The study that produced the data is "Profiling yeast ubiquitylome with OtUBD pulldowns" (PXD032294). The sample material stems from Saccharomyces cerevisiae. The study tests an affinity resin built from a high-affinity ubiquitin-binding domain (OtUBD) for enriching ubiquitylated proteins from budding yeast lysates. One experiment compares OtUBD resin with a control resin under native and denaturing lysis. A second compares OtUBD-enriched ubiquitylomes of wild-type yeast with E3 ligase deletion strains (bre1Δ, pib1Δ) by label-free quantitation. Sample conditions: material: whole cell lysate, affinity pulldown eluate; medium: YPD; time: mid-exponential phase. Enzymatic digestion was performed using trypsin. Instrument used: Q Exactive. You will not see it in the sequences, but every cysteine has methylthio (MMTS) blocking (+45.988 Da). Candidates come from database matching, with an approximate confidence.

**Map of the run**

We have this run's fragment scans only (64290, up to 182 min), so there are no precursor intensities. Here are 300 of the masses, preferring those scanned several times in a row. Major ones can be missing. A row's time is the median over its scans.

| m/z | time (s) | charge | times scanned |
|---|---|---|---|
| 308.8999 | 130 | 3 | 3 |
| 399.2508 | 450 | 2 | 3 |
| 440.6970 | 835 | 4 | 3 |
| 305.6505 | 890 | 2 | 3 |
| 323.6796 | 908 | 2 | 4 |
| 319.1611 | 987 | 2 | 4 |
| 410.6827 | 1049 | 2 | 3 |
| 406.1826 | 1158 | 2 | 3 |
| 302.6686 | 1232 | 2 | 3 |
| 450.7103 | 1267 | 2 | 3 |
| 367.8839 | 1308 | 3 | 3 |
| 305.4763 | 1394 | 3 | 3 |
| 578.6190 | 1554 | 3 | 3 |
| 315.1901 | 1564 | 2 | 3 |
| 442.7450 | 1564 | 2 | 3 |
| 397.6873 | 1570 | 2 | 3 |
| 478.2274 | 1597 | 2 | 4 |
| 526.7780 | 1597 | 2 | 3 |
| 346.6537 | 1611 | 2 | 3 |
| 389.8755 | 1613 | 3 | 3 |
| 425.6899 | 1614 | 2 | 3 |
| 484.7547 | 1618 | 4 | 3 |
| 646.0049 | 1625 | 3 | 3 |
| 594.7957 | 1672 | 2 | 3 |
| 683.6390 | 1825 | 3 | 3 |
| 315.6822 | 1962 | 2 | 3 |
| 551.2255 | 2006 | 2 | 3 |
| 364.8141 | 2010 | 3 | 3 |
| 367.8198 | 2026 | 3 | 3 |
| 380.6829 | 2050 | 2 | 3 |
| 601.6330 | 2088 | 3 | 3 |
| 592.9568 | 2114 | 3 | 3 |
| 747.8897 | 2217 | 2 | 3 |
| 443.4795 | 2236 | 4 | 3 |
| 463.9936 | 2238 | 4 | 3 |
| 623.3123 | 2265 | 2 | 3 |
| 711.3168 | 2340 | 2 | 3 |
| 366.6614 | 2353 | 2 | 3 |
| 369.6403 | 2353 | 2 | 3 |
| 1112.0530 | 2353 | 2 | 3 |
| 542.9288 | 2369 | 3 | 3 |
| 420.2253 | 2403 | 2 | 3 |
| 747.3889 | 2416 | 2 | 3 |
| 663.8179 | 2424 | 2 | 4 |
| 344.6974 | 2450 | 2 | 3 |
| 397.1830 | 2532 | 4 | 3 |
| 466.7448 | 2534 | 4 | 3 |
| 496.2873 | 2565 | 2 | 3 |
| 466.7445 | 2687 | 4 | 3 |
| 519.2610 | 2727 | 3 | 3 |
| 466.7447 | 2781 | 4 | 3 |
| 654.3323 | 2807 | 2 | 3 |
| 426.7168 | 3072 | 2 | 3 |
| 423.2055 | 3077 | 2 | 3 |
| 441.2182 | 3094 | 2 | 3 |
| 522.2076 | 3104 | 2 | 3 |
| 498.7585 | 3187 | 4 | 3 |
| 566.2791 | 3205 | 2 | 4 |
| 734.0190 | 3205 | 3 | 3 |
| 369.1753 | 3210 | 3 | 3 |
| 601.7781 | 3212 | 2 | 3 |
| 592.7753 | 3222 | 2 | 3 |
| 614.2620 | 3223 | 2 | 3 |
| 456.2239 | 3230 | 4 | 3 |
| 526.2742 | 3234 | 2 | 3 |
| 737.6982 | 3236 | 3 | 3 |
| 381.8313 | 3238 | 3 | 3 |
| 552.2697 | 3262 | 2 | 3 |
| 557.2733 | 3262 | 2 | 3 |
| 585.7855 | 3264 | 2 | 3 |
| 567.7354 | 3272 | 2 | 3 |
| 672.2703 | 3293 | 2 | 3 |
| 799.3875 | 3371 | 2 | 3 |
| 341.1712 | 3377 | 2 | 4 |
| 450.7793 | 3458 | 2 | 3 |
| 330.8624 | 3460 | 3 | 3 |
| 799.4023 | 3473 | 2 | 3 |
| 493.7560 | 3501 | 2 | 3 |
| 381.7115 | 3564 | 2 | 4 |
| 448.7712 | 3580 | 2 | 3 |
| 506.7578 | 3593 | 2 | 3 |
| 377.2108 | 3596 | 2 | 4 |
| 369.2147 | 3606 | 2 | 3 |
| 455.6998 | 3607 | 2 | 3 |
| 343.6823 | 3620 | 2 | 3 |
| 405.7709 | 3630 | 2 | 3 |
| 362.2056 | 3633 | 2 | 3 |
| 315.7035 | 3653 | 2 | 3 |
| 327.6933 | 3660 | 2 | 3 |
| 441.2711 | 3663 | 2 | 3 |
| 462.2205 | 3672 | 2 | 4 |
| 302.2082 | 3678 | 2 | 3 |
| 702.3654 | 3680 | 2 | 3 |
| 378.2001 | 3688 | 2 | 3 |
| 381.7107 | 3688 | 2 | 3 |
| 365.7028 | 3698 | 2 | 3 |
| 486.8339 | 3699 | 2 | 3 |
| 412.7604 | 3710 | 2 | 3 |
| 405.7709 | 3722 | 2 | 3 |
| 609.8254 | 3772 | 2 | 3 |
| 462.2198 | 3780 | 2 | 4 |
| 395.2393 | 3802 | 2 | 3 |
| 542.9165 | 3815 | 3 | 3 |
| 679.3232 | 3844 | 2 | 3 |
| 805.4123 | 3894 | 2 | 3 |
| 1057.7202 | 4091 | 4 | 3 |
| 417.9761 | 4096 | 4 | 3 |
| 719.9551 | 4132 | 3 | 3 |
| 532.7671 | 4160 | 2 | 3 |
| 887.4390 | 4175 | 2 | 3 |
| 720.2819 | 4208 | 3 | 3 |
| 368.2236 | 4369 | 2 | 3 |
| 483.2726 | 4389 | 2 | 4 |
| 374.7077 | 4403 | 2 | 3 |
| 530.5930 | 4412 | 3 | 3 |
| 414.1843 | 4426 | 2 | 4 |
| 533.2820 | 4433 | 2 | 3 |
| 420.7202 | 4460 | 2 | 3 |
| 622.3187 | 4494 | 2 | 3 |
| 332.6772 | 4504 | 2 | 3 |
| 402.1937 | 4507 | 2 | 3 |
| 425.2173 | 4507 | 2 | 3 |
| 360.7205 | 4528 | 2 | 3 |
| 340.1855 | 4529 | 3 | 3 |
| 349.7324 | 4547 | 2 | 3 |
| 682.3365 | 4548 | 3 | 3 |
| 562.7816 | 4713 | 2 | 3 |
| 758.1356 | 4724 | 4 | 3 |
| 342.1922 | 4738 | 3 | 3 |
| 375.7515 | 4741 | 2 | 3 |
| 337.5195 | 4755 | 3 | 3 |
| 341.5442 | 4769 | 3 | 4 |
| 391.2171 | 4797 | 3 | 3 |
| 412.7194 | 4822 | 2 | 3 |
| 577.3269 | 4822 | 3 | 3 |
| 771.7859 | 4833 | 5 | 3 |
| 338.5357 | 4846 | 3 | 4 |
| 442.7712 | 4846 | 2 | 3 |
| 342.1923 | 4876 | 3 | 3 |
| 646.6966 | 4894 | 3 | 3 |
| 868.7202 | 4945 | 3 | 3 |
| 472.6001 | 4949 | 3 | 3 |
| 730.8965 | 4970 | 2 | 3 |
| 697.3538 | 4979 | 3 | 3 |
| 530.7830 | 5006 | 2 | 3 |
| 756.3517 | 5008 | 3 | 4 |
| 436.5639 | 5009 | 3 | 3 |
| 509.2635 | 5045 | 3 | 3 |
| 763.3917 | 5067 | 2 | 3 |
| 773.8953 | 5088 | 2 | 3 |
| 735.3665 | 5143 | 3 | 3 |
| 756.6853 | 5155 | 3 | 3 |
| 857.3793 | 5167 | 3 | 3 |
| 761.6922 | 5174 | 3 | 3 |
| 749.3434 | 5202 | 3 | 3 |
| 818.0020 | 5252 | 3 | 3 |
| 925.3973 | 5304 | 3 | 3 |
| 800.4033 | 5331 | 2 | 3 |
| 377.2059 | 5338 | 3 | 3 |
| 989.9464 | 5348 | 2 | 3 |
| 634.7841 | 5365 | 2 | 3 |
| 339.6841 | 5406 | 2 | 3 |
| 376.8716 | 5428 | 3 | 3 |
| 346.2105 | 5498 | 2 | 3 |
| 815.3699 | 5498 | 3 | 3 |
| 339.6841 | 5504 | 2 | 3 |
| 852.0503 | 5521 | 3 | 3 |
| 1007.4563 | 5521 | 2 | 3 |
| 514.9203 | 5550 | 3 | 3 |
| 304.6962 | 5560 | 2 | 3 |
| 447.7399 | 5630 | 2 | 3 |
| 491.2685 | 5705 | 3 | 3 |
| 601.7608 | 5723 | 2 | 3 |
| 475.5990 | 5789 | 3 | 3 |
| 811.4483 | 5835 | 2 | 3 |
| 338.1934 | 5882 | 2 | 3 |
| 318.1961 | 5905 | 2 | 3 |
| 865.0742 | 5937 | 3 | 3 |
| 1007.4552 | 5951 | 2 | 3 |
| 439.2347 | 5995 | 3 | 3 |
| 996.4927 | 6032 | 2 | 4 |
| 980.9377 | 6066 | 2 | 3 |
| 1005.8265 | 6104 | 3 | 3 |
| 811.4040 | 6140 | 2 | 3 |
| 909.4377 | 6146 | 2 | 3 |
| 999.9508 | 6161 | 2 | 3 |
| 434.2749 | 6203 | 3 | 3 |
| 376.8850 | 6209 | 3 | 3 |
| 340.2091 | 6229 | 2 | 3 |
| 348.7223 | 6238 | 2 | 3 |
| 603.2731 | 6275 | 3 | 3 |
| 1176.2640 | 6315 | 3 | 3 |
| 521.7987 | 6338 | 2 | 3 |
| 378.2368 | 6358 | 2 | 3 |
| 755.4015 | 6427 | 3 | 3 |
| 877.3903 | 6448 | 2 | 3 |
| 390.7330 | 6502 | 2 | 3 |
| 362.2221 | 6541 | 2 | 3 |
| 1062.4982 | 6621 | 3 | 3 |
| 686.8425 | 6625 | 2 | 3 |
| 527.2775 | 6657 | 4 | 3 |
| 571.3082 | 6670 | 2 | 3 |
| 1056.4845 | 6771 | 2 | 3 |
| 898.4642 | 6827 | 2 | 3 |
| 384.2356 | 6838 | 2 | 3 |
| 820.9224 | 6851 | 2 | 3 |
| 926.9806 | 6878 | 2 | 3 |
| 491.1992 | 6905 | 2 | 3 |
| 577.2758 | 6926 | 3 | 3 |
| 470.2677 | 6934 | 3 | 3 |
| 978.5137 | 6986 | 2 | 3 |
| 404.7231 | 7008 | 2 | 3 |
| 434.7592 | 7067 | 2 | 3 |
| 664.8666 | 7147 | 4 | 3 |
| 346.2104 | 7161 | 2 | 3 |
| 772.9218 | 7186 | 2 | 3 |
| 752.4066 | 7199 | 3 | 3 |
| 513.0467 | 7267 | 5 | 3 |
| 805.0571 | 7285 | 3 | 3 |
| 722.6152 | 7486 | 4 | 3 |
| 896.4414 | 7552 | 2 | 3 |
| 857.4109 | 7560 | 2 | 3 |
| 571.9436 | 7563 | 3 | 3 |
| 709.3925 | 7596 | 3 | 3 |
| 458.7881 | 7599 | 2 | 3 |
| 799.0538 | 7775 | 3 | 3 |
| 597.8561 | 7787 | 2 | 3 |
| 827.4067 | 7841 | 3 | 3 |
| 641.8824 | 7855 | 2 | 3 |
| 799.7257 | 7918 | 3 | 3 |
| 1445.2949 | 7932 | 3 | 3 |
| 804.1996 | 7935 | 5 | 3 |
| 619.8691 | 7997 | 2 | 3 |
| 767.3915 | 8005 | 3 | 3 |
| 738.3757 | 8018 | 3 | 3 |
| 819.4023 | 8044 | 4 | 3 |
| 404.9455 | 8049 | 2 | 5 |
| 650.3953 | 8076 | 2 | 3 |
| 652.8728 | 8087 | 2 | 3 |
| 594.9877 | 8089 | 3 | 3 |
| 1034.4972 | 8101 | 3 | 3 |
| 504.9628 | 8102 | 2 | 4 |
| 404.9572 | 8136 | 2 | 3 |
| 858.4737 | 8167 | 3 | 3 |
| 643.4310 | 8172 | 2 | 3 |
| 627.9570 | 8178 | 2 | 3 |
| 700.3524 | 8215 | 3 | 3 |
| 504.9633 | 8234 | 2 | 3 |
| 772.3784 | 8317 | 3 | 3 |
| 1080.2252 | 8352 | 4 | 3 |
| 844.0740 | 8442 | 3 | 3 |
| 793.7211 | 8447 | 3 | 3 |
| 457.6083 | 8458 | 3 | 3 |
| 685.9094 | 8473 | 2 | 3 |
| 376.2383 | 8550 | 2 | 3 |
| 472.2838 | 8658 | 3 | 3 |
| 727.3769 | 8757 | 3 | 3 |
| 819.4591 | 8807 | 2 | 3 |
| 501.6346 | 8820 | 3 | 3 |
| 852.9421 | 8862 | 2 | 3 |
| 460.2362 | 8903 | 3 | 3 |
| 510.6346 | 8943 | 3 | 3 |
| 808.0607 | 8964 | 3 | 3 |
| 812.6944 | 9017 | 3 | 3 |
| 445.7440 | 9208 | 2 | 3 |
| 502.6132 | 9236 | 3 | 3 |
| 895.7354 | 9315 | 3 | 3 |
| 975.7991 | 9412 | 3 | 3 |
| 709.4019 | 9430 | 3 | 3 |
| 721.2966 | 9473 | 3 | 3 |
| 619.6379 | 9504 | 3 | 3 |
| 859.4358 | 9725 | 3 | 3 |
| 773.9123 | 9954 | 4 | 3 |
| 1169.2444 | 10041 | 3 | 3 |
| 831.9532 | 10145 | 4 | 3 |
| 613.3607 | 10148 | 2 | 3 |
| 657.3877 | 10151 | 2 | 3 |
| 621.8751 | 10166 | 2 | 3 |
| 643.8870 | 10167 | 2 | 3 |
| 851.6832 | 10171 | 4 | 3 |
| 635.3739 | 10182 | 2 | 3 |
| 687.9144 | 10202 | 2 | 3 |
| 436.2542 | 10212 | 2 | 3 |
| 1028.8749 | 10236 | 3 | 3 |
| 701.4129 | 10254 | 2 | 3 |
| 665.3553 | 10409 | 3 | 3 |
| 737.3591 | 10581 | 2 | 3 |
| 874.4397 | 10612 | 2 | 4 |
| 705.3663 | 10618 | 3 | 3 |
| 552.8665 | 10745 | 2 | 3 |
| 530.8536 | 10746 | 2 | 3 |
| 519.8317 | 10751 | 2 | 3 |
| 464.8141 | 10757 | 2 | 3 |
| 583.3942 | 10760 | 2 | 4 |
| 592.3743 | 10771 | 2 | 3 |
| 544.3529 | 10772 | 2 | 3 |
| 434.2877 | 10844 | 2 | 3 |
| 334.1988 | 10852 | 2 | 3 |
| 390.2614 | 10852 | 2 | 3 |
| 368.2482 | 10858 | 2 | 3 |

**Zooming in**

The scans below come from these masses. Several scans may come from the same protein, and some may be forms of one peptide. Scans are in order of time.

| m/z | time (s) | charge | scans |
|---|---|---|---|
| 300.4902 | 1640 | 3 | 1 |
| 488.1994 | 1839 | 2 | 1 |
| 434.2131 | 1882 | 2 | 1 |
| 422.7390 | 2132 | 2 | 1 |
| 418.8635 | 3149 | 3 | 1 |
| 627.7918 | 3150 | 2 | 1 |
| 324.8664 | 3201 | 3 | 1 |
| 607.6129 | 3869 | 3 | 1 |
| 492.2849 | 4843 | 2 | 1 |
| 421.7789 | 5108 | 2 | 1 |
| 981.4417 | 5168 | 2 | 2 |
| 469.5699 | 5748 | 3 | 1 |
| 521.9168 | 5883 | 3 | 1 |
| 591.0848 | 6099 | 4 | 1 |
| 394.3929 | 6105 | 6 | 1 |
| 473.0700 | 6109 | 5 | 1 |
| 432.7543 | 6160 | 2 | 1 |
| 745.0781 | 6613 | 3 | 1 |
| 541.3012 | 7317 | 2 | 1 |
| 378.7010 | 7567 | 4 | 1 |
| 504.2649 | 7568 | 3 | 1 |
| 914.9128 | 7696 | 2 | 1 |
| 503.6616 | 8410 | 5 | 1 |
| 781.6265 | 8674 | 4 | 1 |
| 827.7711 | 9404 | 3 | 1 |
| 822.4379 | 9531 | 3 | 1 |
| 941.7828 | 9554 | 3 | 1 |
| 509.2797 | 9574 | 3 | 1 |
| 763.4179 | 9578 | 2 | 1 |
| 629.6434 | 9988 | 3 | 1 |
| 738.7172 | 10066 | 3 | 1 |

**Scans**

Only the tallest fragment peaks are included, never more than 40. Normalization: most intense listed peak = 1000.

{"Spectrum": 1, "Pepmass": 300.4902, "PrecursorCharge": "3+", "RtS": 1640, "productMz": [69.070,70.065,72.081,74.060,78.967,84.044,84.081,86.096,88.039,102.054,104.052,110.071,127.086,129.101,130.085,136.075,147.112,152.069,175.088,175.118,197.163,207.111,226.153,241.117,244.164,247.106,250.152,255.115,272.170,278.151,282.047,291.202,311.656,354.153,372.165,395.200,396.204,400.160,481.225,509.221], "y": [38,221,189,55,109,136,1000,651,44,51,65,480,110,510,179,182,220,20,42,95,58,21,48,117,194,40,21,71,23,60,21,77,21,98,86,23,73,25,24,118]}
Likeliest peptide: HYAHIMK
Match probability: 0.98
From: E3 ubiquitin-protein ligase MAG2 (MAG2, Q06436)
Peak labels:
74.06  y1^2
84.08  imm K-NH3
86.10  imm L/I
104.05  imm M
110.07  imm H
129.10  y1-H2O
130.09  y1-NH3
136.08  imm Y
147.11  y1
255.12  b4^2
278.15  y2
311.66  b5^2
354.15  b3-H2O
372.17  b3
481.23  a4
509.22  b4

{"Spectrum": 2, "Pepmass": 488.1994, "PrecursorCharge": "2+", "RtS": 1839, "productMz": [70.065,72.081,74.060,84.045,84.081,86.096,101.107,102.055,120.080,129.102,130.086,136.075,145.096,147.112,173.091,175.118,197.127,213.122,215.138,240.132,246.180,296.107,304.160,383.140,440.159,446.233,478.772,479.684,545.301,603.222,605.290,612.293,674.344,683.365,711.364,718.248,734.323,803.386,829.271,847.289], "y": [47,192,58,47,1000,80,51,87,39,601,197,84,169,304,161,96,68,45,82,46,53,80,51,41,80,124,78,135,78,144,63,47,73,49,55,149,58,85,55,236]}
Likeliest peptide: KEDYGSCK
Match probability: 0.99
From: Arginine--tRNA ligase, cytoplasmic (YDR341C, Q05506)
Peak labels:
84.05  imm E-H2O
84.08  imm K-NH3
101.11  a1
102.06  imm E
129.10  y1-H2O
130.09  y1-NH3
136.08  imm Y
147.11  y1
240.13  b2-H2O
296.11  y2
383.14  y3
440.16  y4
479.68  parent-NH3^2
603.22  y5
718.25  y6
829.27  b7
847.29  y7

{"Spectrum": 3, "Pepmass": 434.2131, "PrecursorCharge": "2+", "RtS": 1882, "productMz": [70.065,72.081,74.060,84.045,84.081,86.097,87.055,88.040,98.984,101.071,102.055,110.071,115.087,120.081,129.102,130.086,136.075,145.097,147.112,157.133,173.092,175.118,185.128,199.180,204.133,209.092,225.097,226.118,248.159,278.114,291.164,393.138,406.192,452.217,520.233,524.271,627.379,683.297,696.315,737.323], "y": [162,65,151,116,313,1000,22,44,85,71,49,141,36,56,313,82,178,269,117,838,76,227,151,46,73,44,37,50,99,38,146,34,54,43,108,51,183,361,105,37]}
Likeliest peptide: AIYNDSGK
Match probability: 0.99
From: E3 ubiquitin-protein ligase MAG2 (MAG2, Q06436)
Peak labels:
84.08  imm K-NH3
86.10  imm L/I
87.06  imm N
88.04  imm D
129.10  y1-H2O
130.09  y1-NH3
136.08  imm Y
147.11  y1
157.13  a2
185.13  b2
204.13  y2
278.11  int(YN)
291.16  y3
393.14  int(YND)
406.19  y4
520.23  y5
683.30  y6

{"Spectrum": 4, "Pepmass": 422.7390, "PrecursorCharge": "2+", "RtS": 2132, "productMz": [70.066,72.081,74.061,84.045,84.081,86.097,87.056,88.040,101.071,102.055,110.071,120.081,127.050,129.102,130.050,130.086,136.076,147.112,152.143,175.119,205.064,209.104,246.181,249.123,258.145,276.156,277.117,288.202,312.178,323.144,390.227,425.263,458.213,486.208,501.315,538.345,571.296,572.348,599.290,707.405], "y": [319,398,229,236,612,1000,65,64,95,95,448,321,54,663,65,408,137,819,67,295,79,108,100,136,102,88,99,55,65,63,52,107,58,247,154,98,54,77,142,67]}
Likeliest peptide: HANYLVK
Match probability: 0.99
From: Sorting nexin MVP1 (MVP1, P40959)
Peak labels:
72.08  imm V
84.08  imm K-NH3
86.10  imm L/I
87.06  imm N
110.07  imm H
129.10  y1-H2O
130.09  y1-NH3
136.08  imm Y
147.11  y1
209.10  b2
246.18  y2
323.14  b3
458.21  a4
486.21  b4
571.30  a5
599.29  b5
707.41  y6

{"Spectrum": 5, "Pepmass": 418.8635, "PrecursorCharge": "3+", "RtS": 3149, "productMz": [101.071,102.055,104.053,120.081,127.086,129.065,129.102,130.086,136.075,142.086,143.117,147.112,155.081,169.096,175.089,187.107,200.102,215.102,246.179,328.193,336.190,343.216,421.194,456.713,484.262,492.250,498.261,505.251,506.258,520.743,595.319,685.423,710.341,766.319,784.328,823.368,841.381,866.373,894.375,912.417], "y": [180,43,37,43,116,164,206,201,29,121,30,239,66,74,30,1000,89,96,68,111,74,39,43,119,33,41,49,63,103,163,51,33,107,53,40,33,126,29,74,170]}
Likeliest peptide: DVGAAMDRYEK
Match probability: 0.99
From: Arginine--tRNA ligase, cytoplasmic (YDR341C, Q05506)
Peak labels:
101.07  int(GA-CO)
102.06  imm E
104.05  imm M
129.07  int(GA)
129.10  y1-H2O
130.09  y1-NH3
136.08  imm Y
147.11  y1
187.11  a2
200.10  int(GAA)
215.10  b2
421.19  y6^2
456.71  y7^2
520.74  y9^2
595.32  y4
710.34  y5
823.37  y6-H2O
841.38  y6
912.42  y7

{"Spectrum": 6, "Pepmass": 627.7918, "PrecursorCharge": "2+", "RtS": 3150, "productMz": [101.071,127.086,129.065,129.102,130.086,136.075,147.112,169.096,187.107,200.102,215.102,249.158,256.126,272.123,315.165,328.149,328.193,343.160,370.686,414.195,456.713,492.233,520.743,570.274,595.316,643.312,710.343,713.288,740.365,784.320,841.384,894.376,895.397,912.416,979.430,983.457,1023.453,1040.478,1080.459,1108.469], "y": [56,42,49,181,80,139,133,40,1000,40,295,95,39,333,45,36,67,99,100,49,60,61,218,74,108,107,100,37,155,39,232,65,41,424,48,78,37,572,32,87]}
The same neutral mass as scan 5, at another charge and at about the same time. Shared peaks include scan 5's b2, y1, y4, y5, y6, y7, y7^2 and y9^2.
Likeliest peptide: DVGAAMDRYEK
Match probability: 0.99
From: Arginine--tRNA ligase, cytoplasmic (YDR341C, Q05506)
Peak labels:
101.07  int(GA-CO)
129.07  int(GA)
129.10  y1-H2O
130.09  y1-NH3
136.08  imm Y
147.11  y1
187.11  a2
200.10  int(GAA)
215.10  b2
272.12  b3
315.17  a4
343.16  b4
414.20  b5
456.71  y7^2
492.23  y8^2
520.74  y9^2
570.27  y10^2
595.32  y4
710.34  y5
841.38  y6
895.40  y7-NH3
912.42  y7
979.43  b9
983.46  y8
1023.45  y9-NH3
1040.48  y9
1108.47  b10

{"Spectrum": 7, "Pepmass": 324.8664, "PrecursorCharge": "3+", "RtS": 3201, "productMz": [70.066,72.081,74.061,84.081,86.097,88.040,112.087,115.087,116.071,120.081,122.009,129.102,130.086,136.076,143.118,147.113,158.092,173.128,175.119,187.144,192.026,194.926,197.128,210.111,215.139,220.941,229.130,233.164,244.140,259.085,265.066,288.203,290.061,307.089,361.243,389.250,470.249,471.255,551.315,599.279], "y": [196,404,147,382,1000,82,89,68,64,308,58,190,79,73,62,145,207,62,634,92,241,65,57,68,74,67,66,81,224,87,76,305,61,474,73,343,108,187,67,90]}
Likeliest peptide: KQVDLTLR
Match probability: 0.99
From: Histidine permease (HIP1, P06775)
Peak labels:
72.08  imm V
74.06  imm T
84.08  imm K-NH3
86.10  imm L/I
88.04  imm D
112.09  imm R-NH3
120.08  b2-H2O^2
158.09  y1-NH3
175.12  y1
187.14  int(LT-CO)
197.13  int(LT-H2O)
215.14  int(LT)
288.20  y2
389.25  y3
471.26  b4

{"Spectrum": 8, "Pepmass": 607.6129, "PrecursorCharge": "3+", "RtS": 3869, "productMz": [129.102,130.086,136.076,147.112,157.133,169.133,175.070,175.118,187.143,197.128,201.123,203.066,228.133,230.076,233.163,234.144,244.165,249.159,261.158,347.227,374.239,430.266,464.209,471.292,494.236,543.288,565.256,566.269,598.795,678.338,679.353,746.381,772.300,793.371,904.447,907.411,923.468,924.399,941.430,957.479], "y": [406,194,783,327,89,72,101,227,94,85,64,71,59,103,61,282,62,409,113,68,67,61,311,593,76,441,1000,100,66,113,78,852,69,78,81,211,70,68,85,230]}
Likeliest peptide: DSPGINQTTNDITSSDR
Match probability: 0.90
From: Histidine permease (HIP1, P06775)
Peak labels:
175.07  a2
175.12  y1
203.07  b2
464.21  y4
565.26  y5
678.34  y6
793.37  y7
907.41  y8

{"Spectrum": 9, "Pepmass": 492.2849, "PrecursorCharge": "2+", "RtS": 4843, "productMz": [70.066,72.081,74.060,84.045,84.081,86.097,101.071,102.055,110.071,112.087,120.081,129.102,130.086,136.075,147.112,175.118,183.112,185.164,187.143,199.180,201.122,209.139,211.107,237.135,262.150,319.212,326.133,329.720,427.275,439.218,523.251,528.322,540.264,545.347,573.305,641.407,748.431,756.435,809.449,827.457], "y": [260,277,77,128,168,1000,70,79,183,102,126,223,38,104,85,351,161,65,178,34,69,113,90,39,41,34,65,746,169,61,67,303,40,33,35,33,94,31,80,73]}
Likeliest peptide: (-17.03)-QVDLTLRR
Match probability: 0.99
From: Histidine permease (HIP1, P06775)
Peak labels:
72.08  imm V
74.06  imm T
84.05  a1
86.10  imm L/I
101.07  imm Q
112.09  imm R-NH3
175.12  y1
183.11  a2
211.11  b2
326.13  b3
329.72  y5^2
427.28  y3-NH3
439.22  b4
528.32  y4-NH3
540.26  b5
545.35  y4
641.41  y5-NH3
756.44  y6-NH3
809.45  b7

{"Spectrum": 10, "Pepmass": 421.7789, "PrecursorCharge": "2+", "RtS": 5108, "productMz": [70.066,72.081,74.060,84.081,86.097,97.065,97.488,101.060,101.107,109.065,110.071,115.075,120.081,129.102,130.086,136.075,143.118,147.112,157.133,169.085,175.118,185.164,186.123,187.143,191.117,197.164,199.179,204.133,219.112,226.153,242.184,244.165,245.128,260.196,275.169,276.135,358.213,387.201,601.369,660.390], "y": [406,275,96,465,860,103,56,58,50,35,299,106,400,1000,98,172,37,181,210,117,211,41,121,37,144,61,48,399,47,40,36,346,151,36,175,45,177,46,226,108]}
Likeliest peptide: KIPFLPK
Match probability: 0.75
From: E3 ubiquitin-protein ligase MAG2 (MAG2, Q06436), if the peptide is right
Peak labels:
70.07  imm P
84.08  imm K-NH3
86.10  imm L/I
101.11  a1
120.08  imm F
129.10  y1-H2O
130.09  y1-NH3
147.11  y1
226.15  y2-H2O
242.18  b2
244.17  y2
358.21  int(IPF)
601.37  y5

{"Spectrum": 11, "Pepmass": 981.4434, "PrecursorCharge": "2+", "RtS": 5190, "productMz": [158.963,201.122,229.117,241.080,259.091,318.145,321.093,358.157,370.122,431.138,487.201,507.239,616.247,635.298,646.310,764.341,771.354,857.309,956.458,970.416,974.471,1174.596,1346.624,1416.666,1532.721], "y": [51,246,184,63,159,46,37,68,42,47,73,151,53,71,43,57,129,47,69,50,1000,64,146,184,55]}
Likeliest peptide: DIEEEGDSIPLEQSTN(+0.98)GK
Match probability: 0.85
From: Arginine--tRNA ligase, cytoplasmic (YDR341C, Q05506)
Peak labels:
201.12  a2
229.12  b2
241.08  int(EE-H2O)
259.09  int(EE)
358.16  b3
431.14  int(EEGD)
487.20  b4
507.24  y5
616.25  b5
635.30  y6
764.34  y7
857.31  b8-H2O
956.46  y9-H2O
974.47  y9
1174.60  y11
1346.62  y13

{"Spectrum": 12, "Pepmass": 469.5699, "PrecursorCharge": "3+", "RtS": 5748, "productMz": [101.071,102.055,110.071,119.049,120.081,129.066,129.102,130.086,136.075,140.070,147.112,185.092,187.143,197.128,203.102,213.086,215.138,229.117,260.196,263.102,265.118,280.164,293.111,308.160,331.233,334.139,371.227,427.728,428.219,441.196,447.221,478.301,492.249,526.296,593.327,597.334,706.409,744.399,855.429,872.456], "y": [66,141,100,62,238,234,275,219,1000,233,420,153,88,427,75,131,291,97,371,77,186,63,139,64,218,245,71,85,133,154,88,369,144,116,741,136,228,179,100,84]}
Likeliest peptide: EIYEQFAHELK
Match probability: 0.99
From: E3 ubiquitin-protein ligase MAG2 (MAG2, Q06436)
Peak labels:
101.07  imm Q
102.06  a1
110.07  imm H
120.08  imm F
129.10  y1-H2O
130.09  y1-NH3
136.08  imm Y
147.11  y1
215.14  a2
260.20  y2
265.12  int(YE-CO)
293.11  int(YE)
371.23  y3-H2O
427.73  y7-H2O^2
428.22  y7-NH3^2
492.25  y8-H2O^2
526.30  y4
597.33  y5
744.40  y6
855.43  y7-NH3
872.46  y7
Another precursor seems to contribute: ETIDFALK [z=2] - y3 331.23, y4 478.30, y5 593.33, y6 706.41

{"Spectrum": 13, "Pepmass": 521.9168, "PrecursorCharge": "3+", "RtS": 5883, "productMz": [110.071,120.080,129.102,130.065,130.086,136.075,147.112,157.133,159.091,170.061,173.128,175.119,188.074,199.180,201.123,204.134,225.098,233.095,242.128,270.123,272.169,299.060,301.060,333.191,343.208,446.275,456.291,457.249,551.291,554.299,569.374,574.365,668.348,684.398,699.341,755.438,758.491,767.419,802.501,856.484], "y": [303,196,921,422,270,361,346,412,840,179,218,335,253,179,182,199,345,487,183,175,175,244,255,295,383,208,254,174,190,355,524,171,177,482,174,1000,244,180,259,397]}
Likeliest peptide: MEDGDEEALKIWK
Match probability: 0.90
From: Arginine--tRNA ligase, cytoplasmic (YDR341C, Q05506)
Peak labels:
129.10  y1-H2O
130.09  y1-NH3
147.11  y1
159.09  imm W
233.10  a2
333.19  y2
446.28  y3
574.37  y4
758.49  y6

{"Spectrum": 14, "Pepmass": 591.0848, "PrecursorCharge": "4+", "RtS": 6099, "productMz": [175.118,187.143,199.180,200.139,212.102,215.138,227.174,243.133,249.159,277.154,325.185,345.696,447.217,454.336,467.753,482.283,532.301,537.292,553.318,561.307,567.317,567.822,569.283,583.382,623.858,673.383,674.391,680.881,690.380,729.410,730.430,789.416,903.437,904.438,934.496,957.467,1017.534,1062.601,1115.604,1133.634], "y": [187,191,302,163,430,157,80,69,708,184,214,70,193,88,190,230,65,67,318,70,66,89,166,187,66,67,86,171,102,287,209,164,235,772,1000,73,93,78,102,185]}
Likeliest peptide: KVIIEFSSPNIAKPFHAGHLR
Match probability: 0.99
From: Arginine--tRNA ligase, cytoplasmic (YDR341C, Q05506)
Peak labels:
175.12  y1
199.18  int(II-CO)
200.14  int(AK)
212.10  int(PN)
215.14  int(IE-CO)
227.17  int(II)
243.13  int(IE)
325.19  int(PNI)
345.70  y6^2
454.34  b4
467.75  y8^2
482.28  y4
553.32  y5
567.32  y10^2
567.82  y10^2 13C
583.38  b5
623.86  y11^2
680.88  y12^2
690.38  y6
729.41  y13^2
934.50  y8
1062.60  y9
1115.60  b10
1133.63  y10

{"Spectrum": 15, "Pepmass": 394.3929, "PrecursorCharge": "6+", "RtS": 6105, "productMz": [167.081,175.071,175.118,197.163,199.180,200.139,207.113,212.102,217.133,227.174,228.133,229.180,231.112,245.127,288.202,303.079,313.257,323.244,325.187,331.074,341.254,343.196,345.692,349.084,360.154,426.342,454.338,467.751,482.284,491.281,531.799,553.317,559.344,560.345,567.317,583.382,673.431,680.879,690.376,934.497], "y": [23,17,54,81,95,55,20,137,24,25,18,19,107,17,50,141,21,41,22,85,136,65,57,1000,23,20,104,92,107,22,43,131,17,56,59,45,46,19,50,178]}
Same neutral mass as scan 14, at another charge and at about the same time. Recurring here: scan 14's y4, y5, y6, y6^2, y8, y8^2, y10^2 and y12^2.
Likeliest peptide: KVIIEFSSPNIAKPFHAGHLR
Match probability: 0.99
From: Arginine--tRNA ligase, cytoplasmic (YDR341C, Q05506)
Peak labels:
175.12  y1
288.20  y2
313.26  a3
323.24  b3-H2O
325.19  int(PNI)
341.25  b3
345.69  y6^2
426.34  a4
454.34  b4
467.75  y8^2
482.28  y4
531.80  y9^2
553.32  y5
567.32  y10^2
583.38  b5
680.88  y12^2
690.38  y6
934.50  y8

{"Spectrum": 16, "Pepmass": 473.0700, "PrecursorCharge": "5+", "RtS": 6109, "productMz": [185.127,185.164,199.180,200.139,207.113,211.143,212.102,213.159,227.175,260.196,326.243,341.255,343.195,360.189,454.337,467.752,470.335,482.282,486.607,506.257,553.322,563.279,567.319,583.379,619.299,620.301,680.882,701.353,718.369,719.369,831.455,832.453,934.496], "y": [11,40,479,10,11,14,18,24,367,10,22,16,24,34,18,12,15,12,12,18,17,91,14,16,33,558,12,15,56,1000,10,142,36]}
The same neutral mass as scan 15, at another charge and at about the same time. Shared peaks include scan 15's b4, b5, y4, y5, y8, y8^2, y10^2 and y12^2.
Likeliest peptide: KVIIEFSSPNIAKPFHAGHLR
Match probability: 0.90
From: Arginine--tRNA ligase, cytoplasmic (YDR341C, Q05506)
Peak labels:
211.14  b2-NH3
341.26  b3
454.34  b4
467.75  y8^2
482.28  y4
486.61  y13^3
553.32  y5
567.32  y10^2
583.38  b5
680.88  y12^2
934.50  y8

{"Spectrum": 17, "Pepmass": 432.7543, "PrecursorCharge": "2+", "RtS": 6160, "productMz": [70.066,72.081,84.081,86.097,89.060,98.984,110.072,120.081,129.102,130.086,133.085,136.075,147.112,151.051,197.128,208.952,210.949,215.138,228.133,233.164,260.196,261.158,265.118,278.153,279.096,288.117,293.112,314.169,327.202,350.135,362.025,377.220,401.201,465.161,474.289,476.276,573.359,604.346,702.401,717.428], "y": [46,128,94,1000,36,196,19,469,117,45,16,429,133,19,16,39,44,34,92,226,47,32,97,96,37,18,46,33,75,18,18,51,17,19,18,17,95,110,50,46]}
Likeliest peptide: FINLVMK
Match probability: 0.95
From: Sorting nexin MVP1 (MVP1, P40959)
Peak labels:
72.08  imm V
84.08  imm K-NH3
86.10  imm L/I
120.08  imm F
129.10  y1-H2O
130.09  y1-NH3
147.11  y1
228.13  int(IN)
233.16  a2
261.16  b2
278.15  y2
327.20  int(NLV)
377.22  y3
604.35  y5
717.43  y6

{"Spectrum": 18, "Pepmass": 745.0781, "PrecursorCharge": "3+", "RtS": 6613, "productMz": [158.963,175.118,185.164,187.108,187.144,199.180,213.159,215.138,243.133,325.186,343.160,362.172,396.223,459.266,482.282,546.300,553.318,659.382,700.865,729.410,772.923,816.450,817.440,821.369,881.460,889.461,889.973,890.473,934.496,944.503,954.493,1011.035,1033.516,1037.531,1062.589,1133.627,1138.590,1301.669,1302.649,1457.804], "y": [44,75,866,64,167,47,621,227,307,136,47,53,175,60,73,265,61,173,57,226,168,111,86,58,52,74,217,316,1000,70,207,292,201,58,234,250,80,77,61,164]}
Relative to scan 14, this peptide measures about 128.10 Da lighter. Recurring here: scan 14's y1, y4, y5, y8, y9, y10 and y13^2.
Likeliest peptide: VIIEFSSPNIAKPFHAGHLR
Match probability: 0.99
From: Arginine--tRNA ligase, cytoplasmic (YDR341C, Q05506)
Peak labels:
175.12  y1
185.16  a2
213.16  b2
215.14  int(IE-CO)
243.13  int(IE)
325.19  int(PNI)
396.22  int(PNIA)
482.28  y4
553.32  y5
729.41  y13^2
772.92  y14^2
881.46  y16-NH3^2
889.97  y16^2
890.47  y16^2 13C
934.50  y8
954.49  y17^2
1011.04  y18^2
1062.59  y9
1133.63  y10
1457.80  y13

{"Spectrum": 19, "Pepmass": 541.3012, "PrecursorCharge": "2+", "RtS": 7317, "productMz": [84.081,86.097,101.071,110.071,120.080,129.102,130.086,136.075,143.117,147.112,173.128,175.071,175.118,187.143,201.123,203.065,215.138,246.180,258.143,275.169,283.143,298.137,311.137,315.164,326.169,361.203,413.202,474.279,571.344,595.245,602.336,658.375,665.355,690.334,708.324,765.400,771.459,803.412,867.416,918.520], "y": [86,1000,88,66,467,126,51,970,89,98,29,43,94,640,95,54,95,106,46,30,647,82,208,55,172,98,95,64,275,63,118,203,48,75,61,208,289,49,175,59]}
Likeliest peptide: YFLSPLDVK
Match probability: 0.99
From: E3 ubiquitin-protein ligase MAG2 (MAG2, Q06436)
Peak labels:
84.08  imm K-NH3
86.10  imm L/I
120.08  imm F
129.10  y1-H2O
130.09  y1-NH3
136.08  imm Y
147.11  y1
173.13  int(LS-CO)
201.12  int(LS)
246.18  y2
283.14  a2
311.14  b2
326.17  int(PLD)
361.20  y3
413.20  int(SPLD)
571.34  y5
658.38  y6
771.46  y7
918.52  y8

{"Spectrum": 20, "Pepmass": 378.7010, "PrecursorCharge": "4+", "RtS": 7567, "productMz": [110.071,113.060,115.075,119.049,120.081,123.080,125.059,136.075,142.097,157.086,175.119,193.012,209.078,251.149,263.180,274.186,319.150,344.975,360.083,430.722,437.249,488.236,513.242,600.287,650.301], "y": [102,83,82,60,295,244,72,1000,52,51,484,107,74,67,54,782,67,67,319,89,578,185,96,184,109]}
Likeliest peptide: DPIHHLFDVYVR isolated at M+1
Match probability: 0.99
From: Arginine--tRNA ligase, cytoplasmic (YDR341C, Q05506)
Peak labels:
110.07  imm H
120.08  imm F
136.08  imm Y
175.12  y1
251.15  int(IH)
274.19  y2
430.72  b7^2
437.25  y3
488.24  b8^2
513.24  int(HLFD)
600.29  b5

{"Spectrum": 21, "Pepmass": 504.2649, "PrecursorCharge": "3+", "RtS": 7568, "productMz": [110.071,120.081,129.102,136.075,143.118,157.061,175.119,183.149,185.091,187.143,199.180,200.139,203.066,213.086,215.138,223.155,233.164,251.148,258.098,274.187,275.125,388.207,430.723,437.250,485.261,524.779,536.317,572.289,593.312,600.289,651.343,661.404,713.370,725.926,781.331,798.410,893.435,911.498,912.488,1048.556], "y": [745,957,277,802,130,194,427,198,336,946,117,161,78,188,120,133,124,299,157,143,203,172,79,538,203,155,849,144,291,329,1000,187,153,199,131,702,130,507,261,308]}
Likeliest peptide: DPIHHLFDVYVR
Match probability: 0.99
From: Arginine--tRNA ligase, cytoplasmic (YDR341C, Q05506)
Peak labels:
110.07  imm H
120.08  imm F
136.08  imm Y
175.12  y1
185.09  a2
213.09  b2
223.16  int(IH-CO)
251.15  int(IH)
274.19  y2
275.13  int(HH)
388.21  int(IHH)
430.72  b7^2
437.25  y3
485.26  int(PIHH)
524.78  y8^2
536.32  y4
572.29  a5
593.31  y9^2
600.29  b5
651.34  y5
713.37  b6
798.41  y6
911.50  y7
1048.56  y8

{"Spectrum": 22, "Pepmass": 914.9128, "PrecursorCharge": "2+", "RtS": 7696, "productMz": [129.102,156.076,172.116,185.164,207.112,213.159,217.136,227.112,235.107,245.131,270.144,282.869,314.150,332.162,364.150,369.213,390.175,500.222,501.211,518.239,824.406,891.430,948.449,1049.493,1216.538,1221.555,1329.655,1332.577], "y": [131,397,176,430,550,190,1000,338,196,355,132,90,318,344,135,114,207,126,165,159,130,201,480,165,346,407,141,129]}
Likeliest peptide: MLSFEGDTGPYLQYAH
Match probability: 0.99
From: Arginine--tRNA ligase, cytoplasmic (YDR341C, Q05506)
Peak labels:
156.08  y1
207.11  int(SF-CO)
217.14  a2
227.11  y2
235.11  int(SF)
245.13  b2
314.15  b3-H2O
332.16  b3
364.15  int(SFE)
390.18  y3
500.22  y4-H2O
501.21  y4-NH3
518.24  y4
891.43  y7
948.45  y8
1049.49  y9
1221.56  y11
1332.58  y12-H2O

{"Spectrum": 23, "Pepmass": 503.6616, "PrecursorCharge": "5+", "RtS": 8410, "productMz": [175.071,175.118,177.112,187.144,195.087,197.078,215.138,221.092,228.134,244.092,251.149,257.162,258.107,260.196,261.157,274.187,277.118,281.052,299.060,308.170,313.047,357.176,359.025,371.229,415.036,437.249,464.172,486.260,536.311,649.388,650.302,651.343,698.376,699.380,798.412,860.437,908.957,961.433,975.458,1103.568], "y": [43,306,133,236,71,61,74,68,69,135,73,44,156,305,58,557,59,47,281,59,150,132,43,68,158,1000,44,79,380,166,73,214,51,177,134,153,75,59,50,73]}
Compared with scan 21, the neutral mass is about 1003.50 Da heavier. Recurring here: scan 21's y1, y2, y3, y4, y5 and y6.
Likeliest peptide: YGNEEALVKDPIHHLFDVYVR
Match probability: 0.90
From: Arginine--tRNA ligase, cytoplasmic (YDR341C, Q05506)
Peak labels:
175.12  y1
221.09  b2
244.09  int(NE)
251.15  int(IH)
257.16  y2-NH3
261.16  int(LF)
274.19  y2
437.25  y3
464.17  b4
536.31  y4
651.34  y5
698.38  y11^2
798.41  y6

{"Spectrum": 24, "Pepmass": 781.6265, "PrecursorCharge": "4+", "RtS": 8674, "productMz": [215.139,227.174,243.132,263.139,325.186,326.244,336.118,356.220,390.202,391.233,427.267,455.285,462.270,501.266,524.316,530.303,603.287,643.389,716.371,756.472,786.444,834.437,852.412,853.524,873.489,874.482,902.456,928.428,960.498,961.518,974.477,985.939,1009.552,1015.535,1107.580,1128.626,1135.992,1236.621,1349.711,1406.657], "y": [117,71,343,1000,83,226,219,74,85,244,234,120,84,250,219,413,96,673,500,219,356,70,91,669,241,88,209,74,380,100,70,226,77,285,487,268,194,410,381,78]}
Likeliest peptide: RPYGELPPVVTHNMCDDANDPILNQIR
Match probability: 0.90
From: Glycogen [starch] synthase isoform 1 (GSY1, P23337)
Peak labels:
427.27  y7^2
530.30  y4
603.29  b5
643.39  y5
716.37  b6
756.47  y6
853.52  y7
928.43  b16^2
985.94  b17^2
1009.55  b9
1135.99  b20^2

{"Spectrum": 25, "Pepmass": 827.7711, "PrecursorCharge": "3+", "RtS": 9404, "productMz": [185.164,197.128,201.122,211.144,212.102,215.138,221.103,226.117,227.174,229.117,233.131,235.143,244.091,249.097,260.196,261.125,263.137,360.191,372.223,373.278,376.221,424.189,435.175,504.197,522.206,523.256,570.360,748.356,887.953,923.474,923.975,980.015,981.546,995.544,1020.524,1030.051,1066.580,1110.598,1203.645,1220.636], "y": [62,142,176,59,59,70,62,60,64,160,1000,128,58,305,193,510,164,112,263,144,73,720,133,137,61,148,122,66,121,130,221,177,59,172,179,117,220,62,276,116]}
Likeliest peptide: M(+15.99)IYVIASQQDLHAAQFFEILK
Match probability: 0.90
From: Arginine--tRNA ligase, cytoplasmic (YDR341C, Q05506)
Peak labels:
197.13  b2-CH4SO
201.12  int(DL-CO)
227.17  int(IL)
229.12  int(DL)
233.13  a2
235.14  int(YV-CO)
244.09  int(QD)
260.20  y2
261.13  b2
263.14  int(YV)
360.19  b3-CH4SO
373.28  y3
376.22  int(IYV)
424.19  b3
523.26  b4
887.95  y15^2
923.47  y16^2
923.98  y16^2 13C
980.02  y17^2
995.54  y8
1066.58  y9
1203.65  y10

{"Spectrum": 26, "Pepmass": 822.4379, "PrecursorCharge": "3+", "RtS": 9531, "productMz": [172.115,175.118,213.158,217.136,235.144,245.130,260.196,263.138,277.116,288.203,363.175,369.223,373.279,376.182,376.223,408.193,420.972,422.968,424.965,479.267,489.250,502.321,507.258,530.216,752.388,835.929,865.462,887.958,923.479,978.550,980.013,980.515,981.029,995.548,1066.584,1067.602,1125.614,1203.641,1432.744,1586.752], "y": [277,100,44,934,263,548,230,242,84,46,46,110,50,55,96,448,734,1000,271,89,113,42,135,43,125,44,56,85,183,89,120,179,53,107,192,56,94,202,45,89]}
Compared with scan 25, this peptide measures about 16.00 Da lighter. The peaks in common include that scan's y2, y3, y8, y9, y10, y15^2, y16^2 and y17^2. Moved by the same mass: that scan's b2 to 245.13, b3 to 408.19, b4 to 507.26.
Likeliest peptide: MIYVIASQQDLHAAQFFEILK
Match probability: 0.99
From: Arginine--tRNA ligase, cytoplasmic (YDR341C, Q05506)
Peak labels:
213.16  int(VI)
217.14  a2
235.14  int(YV-CO)
245.13  b2
260.20  y2
263.14  int(YV)
277.12  int(FE)
373.28  y3
376.22  int(IYV)
408.19  b3
479.27  a4
489.25  b4-H2O
502.32  y4
507.26  b4
835.93  y14-NH3^2
887.96  y15^2
923.48  y16^2
980.01  y17^2
980.52  y17^2 13C
995.55  y8
1066.58  y9
1203.64  y10

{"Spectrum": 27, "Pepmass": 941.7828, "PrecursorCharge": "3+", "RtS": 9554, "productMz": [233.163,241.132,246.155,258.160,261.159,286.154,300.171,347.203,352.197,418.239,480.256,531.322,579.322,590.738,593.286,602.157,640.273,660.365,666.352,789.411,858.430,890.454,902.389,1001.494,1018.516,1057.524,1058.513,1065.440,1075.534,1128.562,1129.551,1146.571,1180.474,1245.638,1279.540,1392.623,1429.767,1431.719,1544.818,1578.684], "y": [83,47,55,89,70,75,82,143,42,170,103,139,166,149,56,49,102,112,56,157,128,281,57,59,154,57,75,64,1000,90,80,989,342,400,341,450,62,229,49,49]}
Likeliest peptide: LTHQVSSCYDVLWVAGQTEELATAR
Match probability: 0.99
From: Arginine--tRNA ligase, cytoplasmic (YDR341C, Q05506)
Peak labels:
246.16  y2
258.16  int(WV-CO)
286.15  int(WV)
300.17  int(LW)
347.20  y3
352.20  b3
418.24  y4
480.26  b4
531.32  y5
579.32  b5
590.74  b10^2
640.27  b11^2
660.37  y6
666.35  b6
789.41  y7
890.45  y8
902.39  b8
1001.49  y9-NH3
1018.52  y9
1057.52  y10-H2O
1058.51  y10-NH3
1065.44  b9
1075.53  y10
1128.56  y11-H2O
1129.55  y11-NH3
1146.57  y11
1180.47  b10
1245.64  y12
1279.54  b11
1392.62  b12
1431.72  y13

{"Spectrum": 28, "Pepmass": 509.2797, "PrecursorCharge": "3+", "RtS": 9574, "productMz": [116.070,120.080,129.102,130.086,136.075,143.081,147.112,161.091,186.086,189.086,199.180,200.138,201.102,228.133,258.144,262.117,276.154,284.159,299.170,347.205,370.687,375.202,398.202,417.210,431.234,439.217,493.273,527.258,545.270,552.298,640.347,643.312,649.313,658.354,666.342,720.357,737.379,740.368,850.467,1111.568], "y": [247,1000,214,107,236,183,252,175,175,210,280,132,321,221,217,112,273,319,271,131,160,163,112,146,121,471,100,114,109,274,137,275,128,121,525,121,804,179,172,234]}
Likeliest peptide: STIIGGFLANLYEK
Match probability: 0.99
From: Arginine--tRNA ligase, cytoplasmic (YDR341C, Q05506)
Peak labels:
120.08  imm F
129.10  y1-H2O
130.09  y1-NH3
136.08  imm Y
147.11  y1
161.09  a2
186.09  int(AN)
189.09  b2
200.14  int(NL-CO)
228.13  int(NL)
258.14  y2-H2O
262.12  int(GGF)
276.15  y2
284.16  b3-H2O
299.17  int(LAN)
375.20  int(IGGF)
439.22  y3
552.30  y4
649.31  y5-NH3
658.35  b7-H2O
666.34  y5
720.36  y6-NH3
737.38  y6
850.47  y7
1111.57  y10

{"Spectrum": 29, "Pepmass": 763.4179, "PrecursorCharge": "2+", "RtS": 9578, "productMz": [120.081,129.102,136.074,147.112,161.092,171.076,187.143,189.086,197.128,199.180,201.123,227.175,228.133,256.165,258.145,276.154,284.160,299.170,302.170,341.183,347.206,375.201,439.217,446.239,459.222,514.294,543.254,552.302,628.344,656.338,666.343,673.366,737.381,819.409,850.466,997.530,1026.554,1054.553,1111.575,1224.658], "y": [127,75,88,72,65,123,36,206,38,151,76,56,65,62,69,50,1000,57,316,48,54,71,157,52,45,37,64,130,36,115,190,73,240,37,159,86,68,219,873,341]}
Same neutral mass as scan 28, at another charge and at about the same time. Shared peaks include that scan's y1, y2, y3, y4, y5, y6, y7 and y10.
Likeliest peptide: STIIGGFLANLYEK
Match probability: 0.99
From: Arginine--tRNA ligase, cytoplasmic (YDR341C, Q05506)
Peak labels:
120.08  imm F
129.10  y1-H2O
136.07  imm Y
147.11  y1
161.09  a2
171.08  b2-H2O
189.09  b2
199.18  int(II-CO)
227.18  int(II)
228.13  int(NL)
258.15  y2-H2O
276.15  y2
284.16  b3-H2O
299.17  int(LAN)
302.17  b3
375.20  int(IGGF)
439.22  y3
446.24  int(FLAN)
552.30  y4
666.34  y5
737.38  y6
850.47  y7
997.53  y8
1054.55  y9
1111.58  y10
1224.66  y11

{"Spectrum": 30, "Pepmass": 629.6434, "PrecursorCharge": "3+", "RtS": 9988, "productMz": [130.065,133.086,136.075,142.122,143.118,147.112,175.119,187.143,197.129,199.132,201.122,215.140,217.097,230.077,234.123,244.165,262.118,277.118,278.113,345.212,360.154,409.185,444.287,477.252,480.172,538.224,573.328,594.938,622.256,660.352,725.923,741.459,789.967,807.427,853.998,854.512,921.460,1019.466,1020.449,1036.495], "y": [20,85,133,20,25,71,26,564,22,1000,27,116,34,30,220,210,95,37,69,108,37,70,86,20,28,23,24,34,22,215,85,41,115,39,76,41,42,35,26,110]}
Likeliest peptide: NFFETLVDNFSEVTPK
Match probability: 0.99
From: Sorting nexin MVP1 (MVP1, P40959)
Peak labels:
147.11  y1
234.12  a2
244.17  y2
262.12  b2
345.21  y3
409.19  b3
444.29  y4
538.22  b4
573.33  y5
622.26  b5-NH3
660.35  y6
807.43  y7
921.46  y8
1019.47  y9-NH3
1036.50  y9

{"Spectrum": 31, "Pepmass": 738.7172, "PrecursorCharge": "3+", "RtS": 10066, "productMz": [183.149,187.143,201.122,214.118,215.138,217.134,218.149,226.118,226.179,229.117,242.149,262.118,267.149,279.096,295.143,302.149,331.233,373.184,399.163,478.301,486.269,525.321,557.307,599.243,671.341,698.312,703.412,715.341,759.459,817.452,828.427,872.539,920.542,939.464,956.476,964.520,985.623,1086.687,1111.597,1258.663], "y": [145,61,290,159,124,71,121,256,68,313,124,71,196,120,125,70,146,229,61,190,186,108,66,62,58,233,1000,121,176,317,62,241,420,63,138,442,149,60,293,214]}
Likeliest peptide: VEANGPFIQFFFNPQFLAK
Match probability: 0.99
From: Arginine--tRNA ligase, cytoplasmic (YDR341C, Q05506)
Peak labels:
201.12  a2
218.15  y2
226.12  int(PQ)
229.12  b2
242.15  int(IQ)
262.12  int(FN)
267.15  int(FF-CO)
295.14  int(FF)
302.15  int(GPF)
331.23  y3
373.18  int(PQF)
478.30  y4
486.27  int(PFIQ)
557.31  int(PQFLA)
698.31  b7-NH3
703.41  y6
715.34  b7
817.45  y7
828.43  b8
939.46  b9-NH3
956.48  b9
964.52  y8
1111.60  y9
1258.66  y10

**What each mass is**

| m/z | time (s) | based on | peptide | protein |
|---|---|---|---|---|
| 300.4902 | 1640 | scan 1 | HYAHIMK | MAG2 |
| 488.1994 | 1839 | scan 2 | KEDYGSCK | YDR341C |
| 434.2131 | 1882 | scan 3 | AIYNDSGK | MAG2 |
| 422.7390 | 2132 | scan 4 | HANYLVK | MVP1 |
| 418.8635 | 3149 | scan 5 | DVGAAMDRYEK | YDR341C |
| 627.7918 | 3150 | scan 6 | DVGAAMDRYEK | YDR341C |
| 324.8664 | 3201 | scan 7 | KQVDLTLR | HIP1 |
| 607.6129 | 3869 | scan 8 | DSPGINQTTNDITSSDR | HIP1 |
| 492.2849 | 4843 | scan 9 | (-17.03)-QVDLTLRR | HIP1 |
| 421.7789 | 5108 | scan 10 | KIPFLPK (uncertain) | MAG2, if the peptide is right |
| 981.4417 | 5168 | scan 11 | DIEEEGDSIPLEQSTN(+0.98)GK | YDR341C |
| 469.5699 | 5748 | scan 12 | EIYEQFAHELK | MAG2 |
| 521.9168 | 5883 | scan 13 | MEDGDEEALKIWK | YDR341C |
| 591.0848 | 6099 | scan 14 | KVIIEFSSPNIAKPFHAGHLR | YDR341C |
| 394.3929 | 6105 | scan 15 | KVIIEFSSPNIAKPFHAGHLR | YDR341C |
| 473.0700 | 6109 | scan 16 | KVIIEFSSPNIAKPFHAGHLR | YDR341C |
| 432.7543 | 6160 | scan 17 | FINLVMK | MVP1 |
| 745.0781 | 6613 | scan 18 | VIIEFSSPNIAKPFHAGHLR | YDR341C |
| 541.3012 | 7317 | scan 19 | YFLSPLDVK | MAG2 |
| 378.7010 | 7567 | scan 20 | DPIHHLFDVYVR isolated at M+1 | YDR341C |
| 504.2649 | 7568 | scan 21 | DPIHHLFDVYVR | YDR341C |
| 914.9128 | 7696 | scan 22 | MLSFEGDTGPYLQYAH | YDR341C |
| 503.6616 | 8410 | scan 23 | YGNEEALVKDPIHHLFDVYVR | YDR341C |
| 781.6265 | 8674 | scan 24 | RPYGELPPVVTHNMCDDANDPILNQIR | GSY1 |
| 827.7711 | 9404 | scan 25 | M(+15.99)IYVIASQQDLHAAQFFEILK | YDR341C |
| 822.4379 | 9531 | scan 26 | MIYVIASQQDLHAAQFFEILK | YDR341C |
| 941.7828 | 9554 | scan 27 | LTHQVSSCYDVLWVAGQTEELATAR | YDR341C |
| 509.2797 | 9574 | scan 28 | STIIGGFLANLYEK | YDR341C |
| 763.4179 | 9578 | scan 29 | STIIGGFLANLYEK | YDR341C |
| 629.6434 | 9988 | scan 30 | NFFETLVDNFSEVTPK | MVP1 |
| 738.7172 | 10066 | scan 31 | VEANGPFIQFFFNPQFLAK | YDR341C |

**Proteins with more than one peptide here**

- Scans 1, 3, 12 and 19: 4 peptides of E3 ubiquitin-protein ligase MAG2 (MAG2, Q06436). These scans cover residues 321-327, 353-360, 426-434 and 499-509 of its 670 residues. Scan 10 may belong here too.
- Scans 2, 5, 6, 11, 13, 14, 15, 16, 18, 20, 21, 22, 23, 25, 26, 27, 28, 29 and 31: 13 peptides of Arginine--tRNA ligase, cytoplasmic (YDR341C, Q05506). These scans cover residues 103-121, 131-138, 144-178, 206-226, 230-247, 255-267, 351-361, 367-387, 478-493 and 557-581 of its 607 residues.
- Scans 4, 17 and 30: 3 peptides of Sorting nexin MVP1 (MVP1, P40959). These scans cover residues 147-153, 220-226 and 318-333 of its 511 residues.
- Scans 7, 8 and 9: 3 peptides of Histidine permease (HIP1, P06775). These scans cover residues 53-69 and 571-579 of its 603 residues.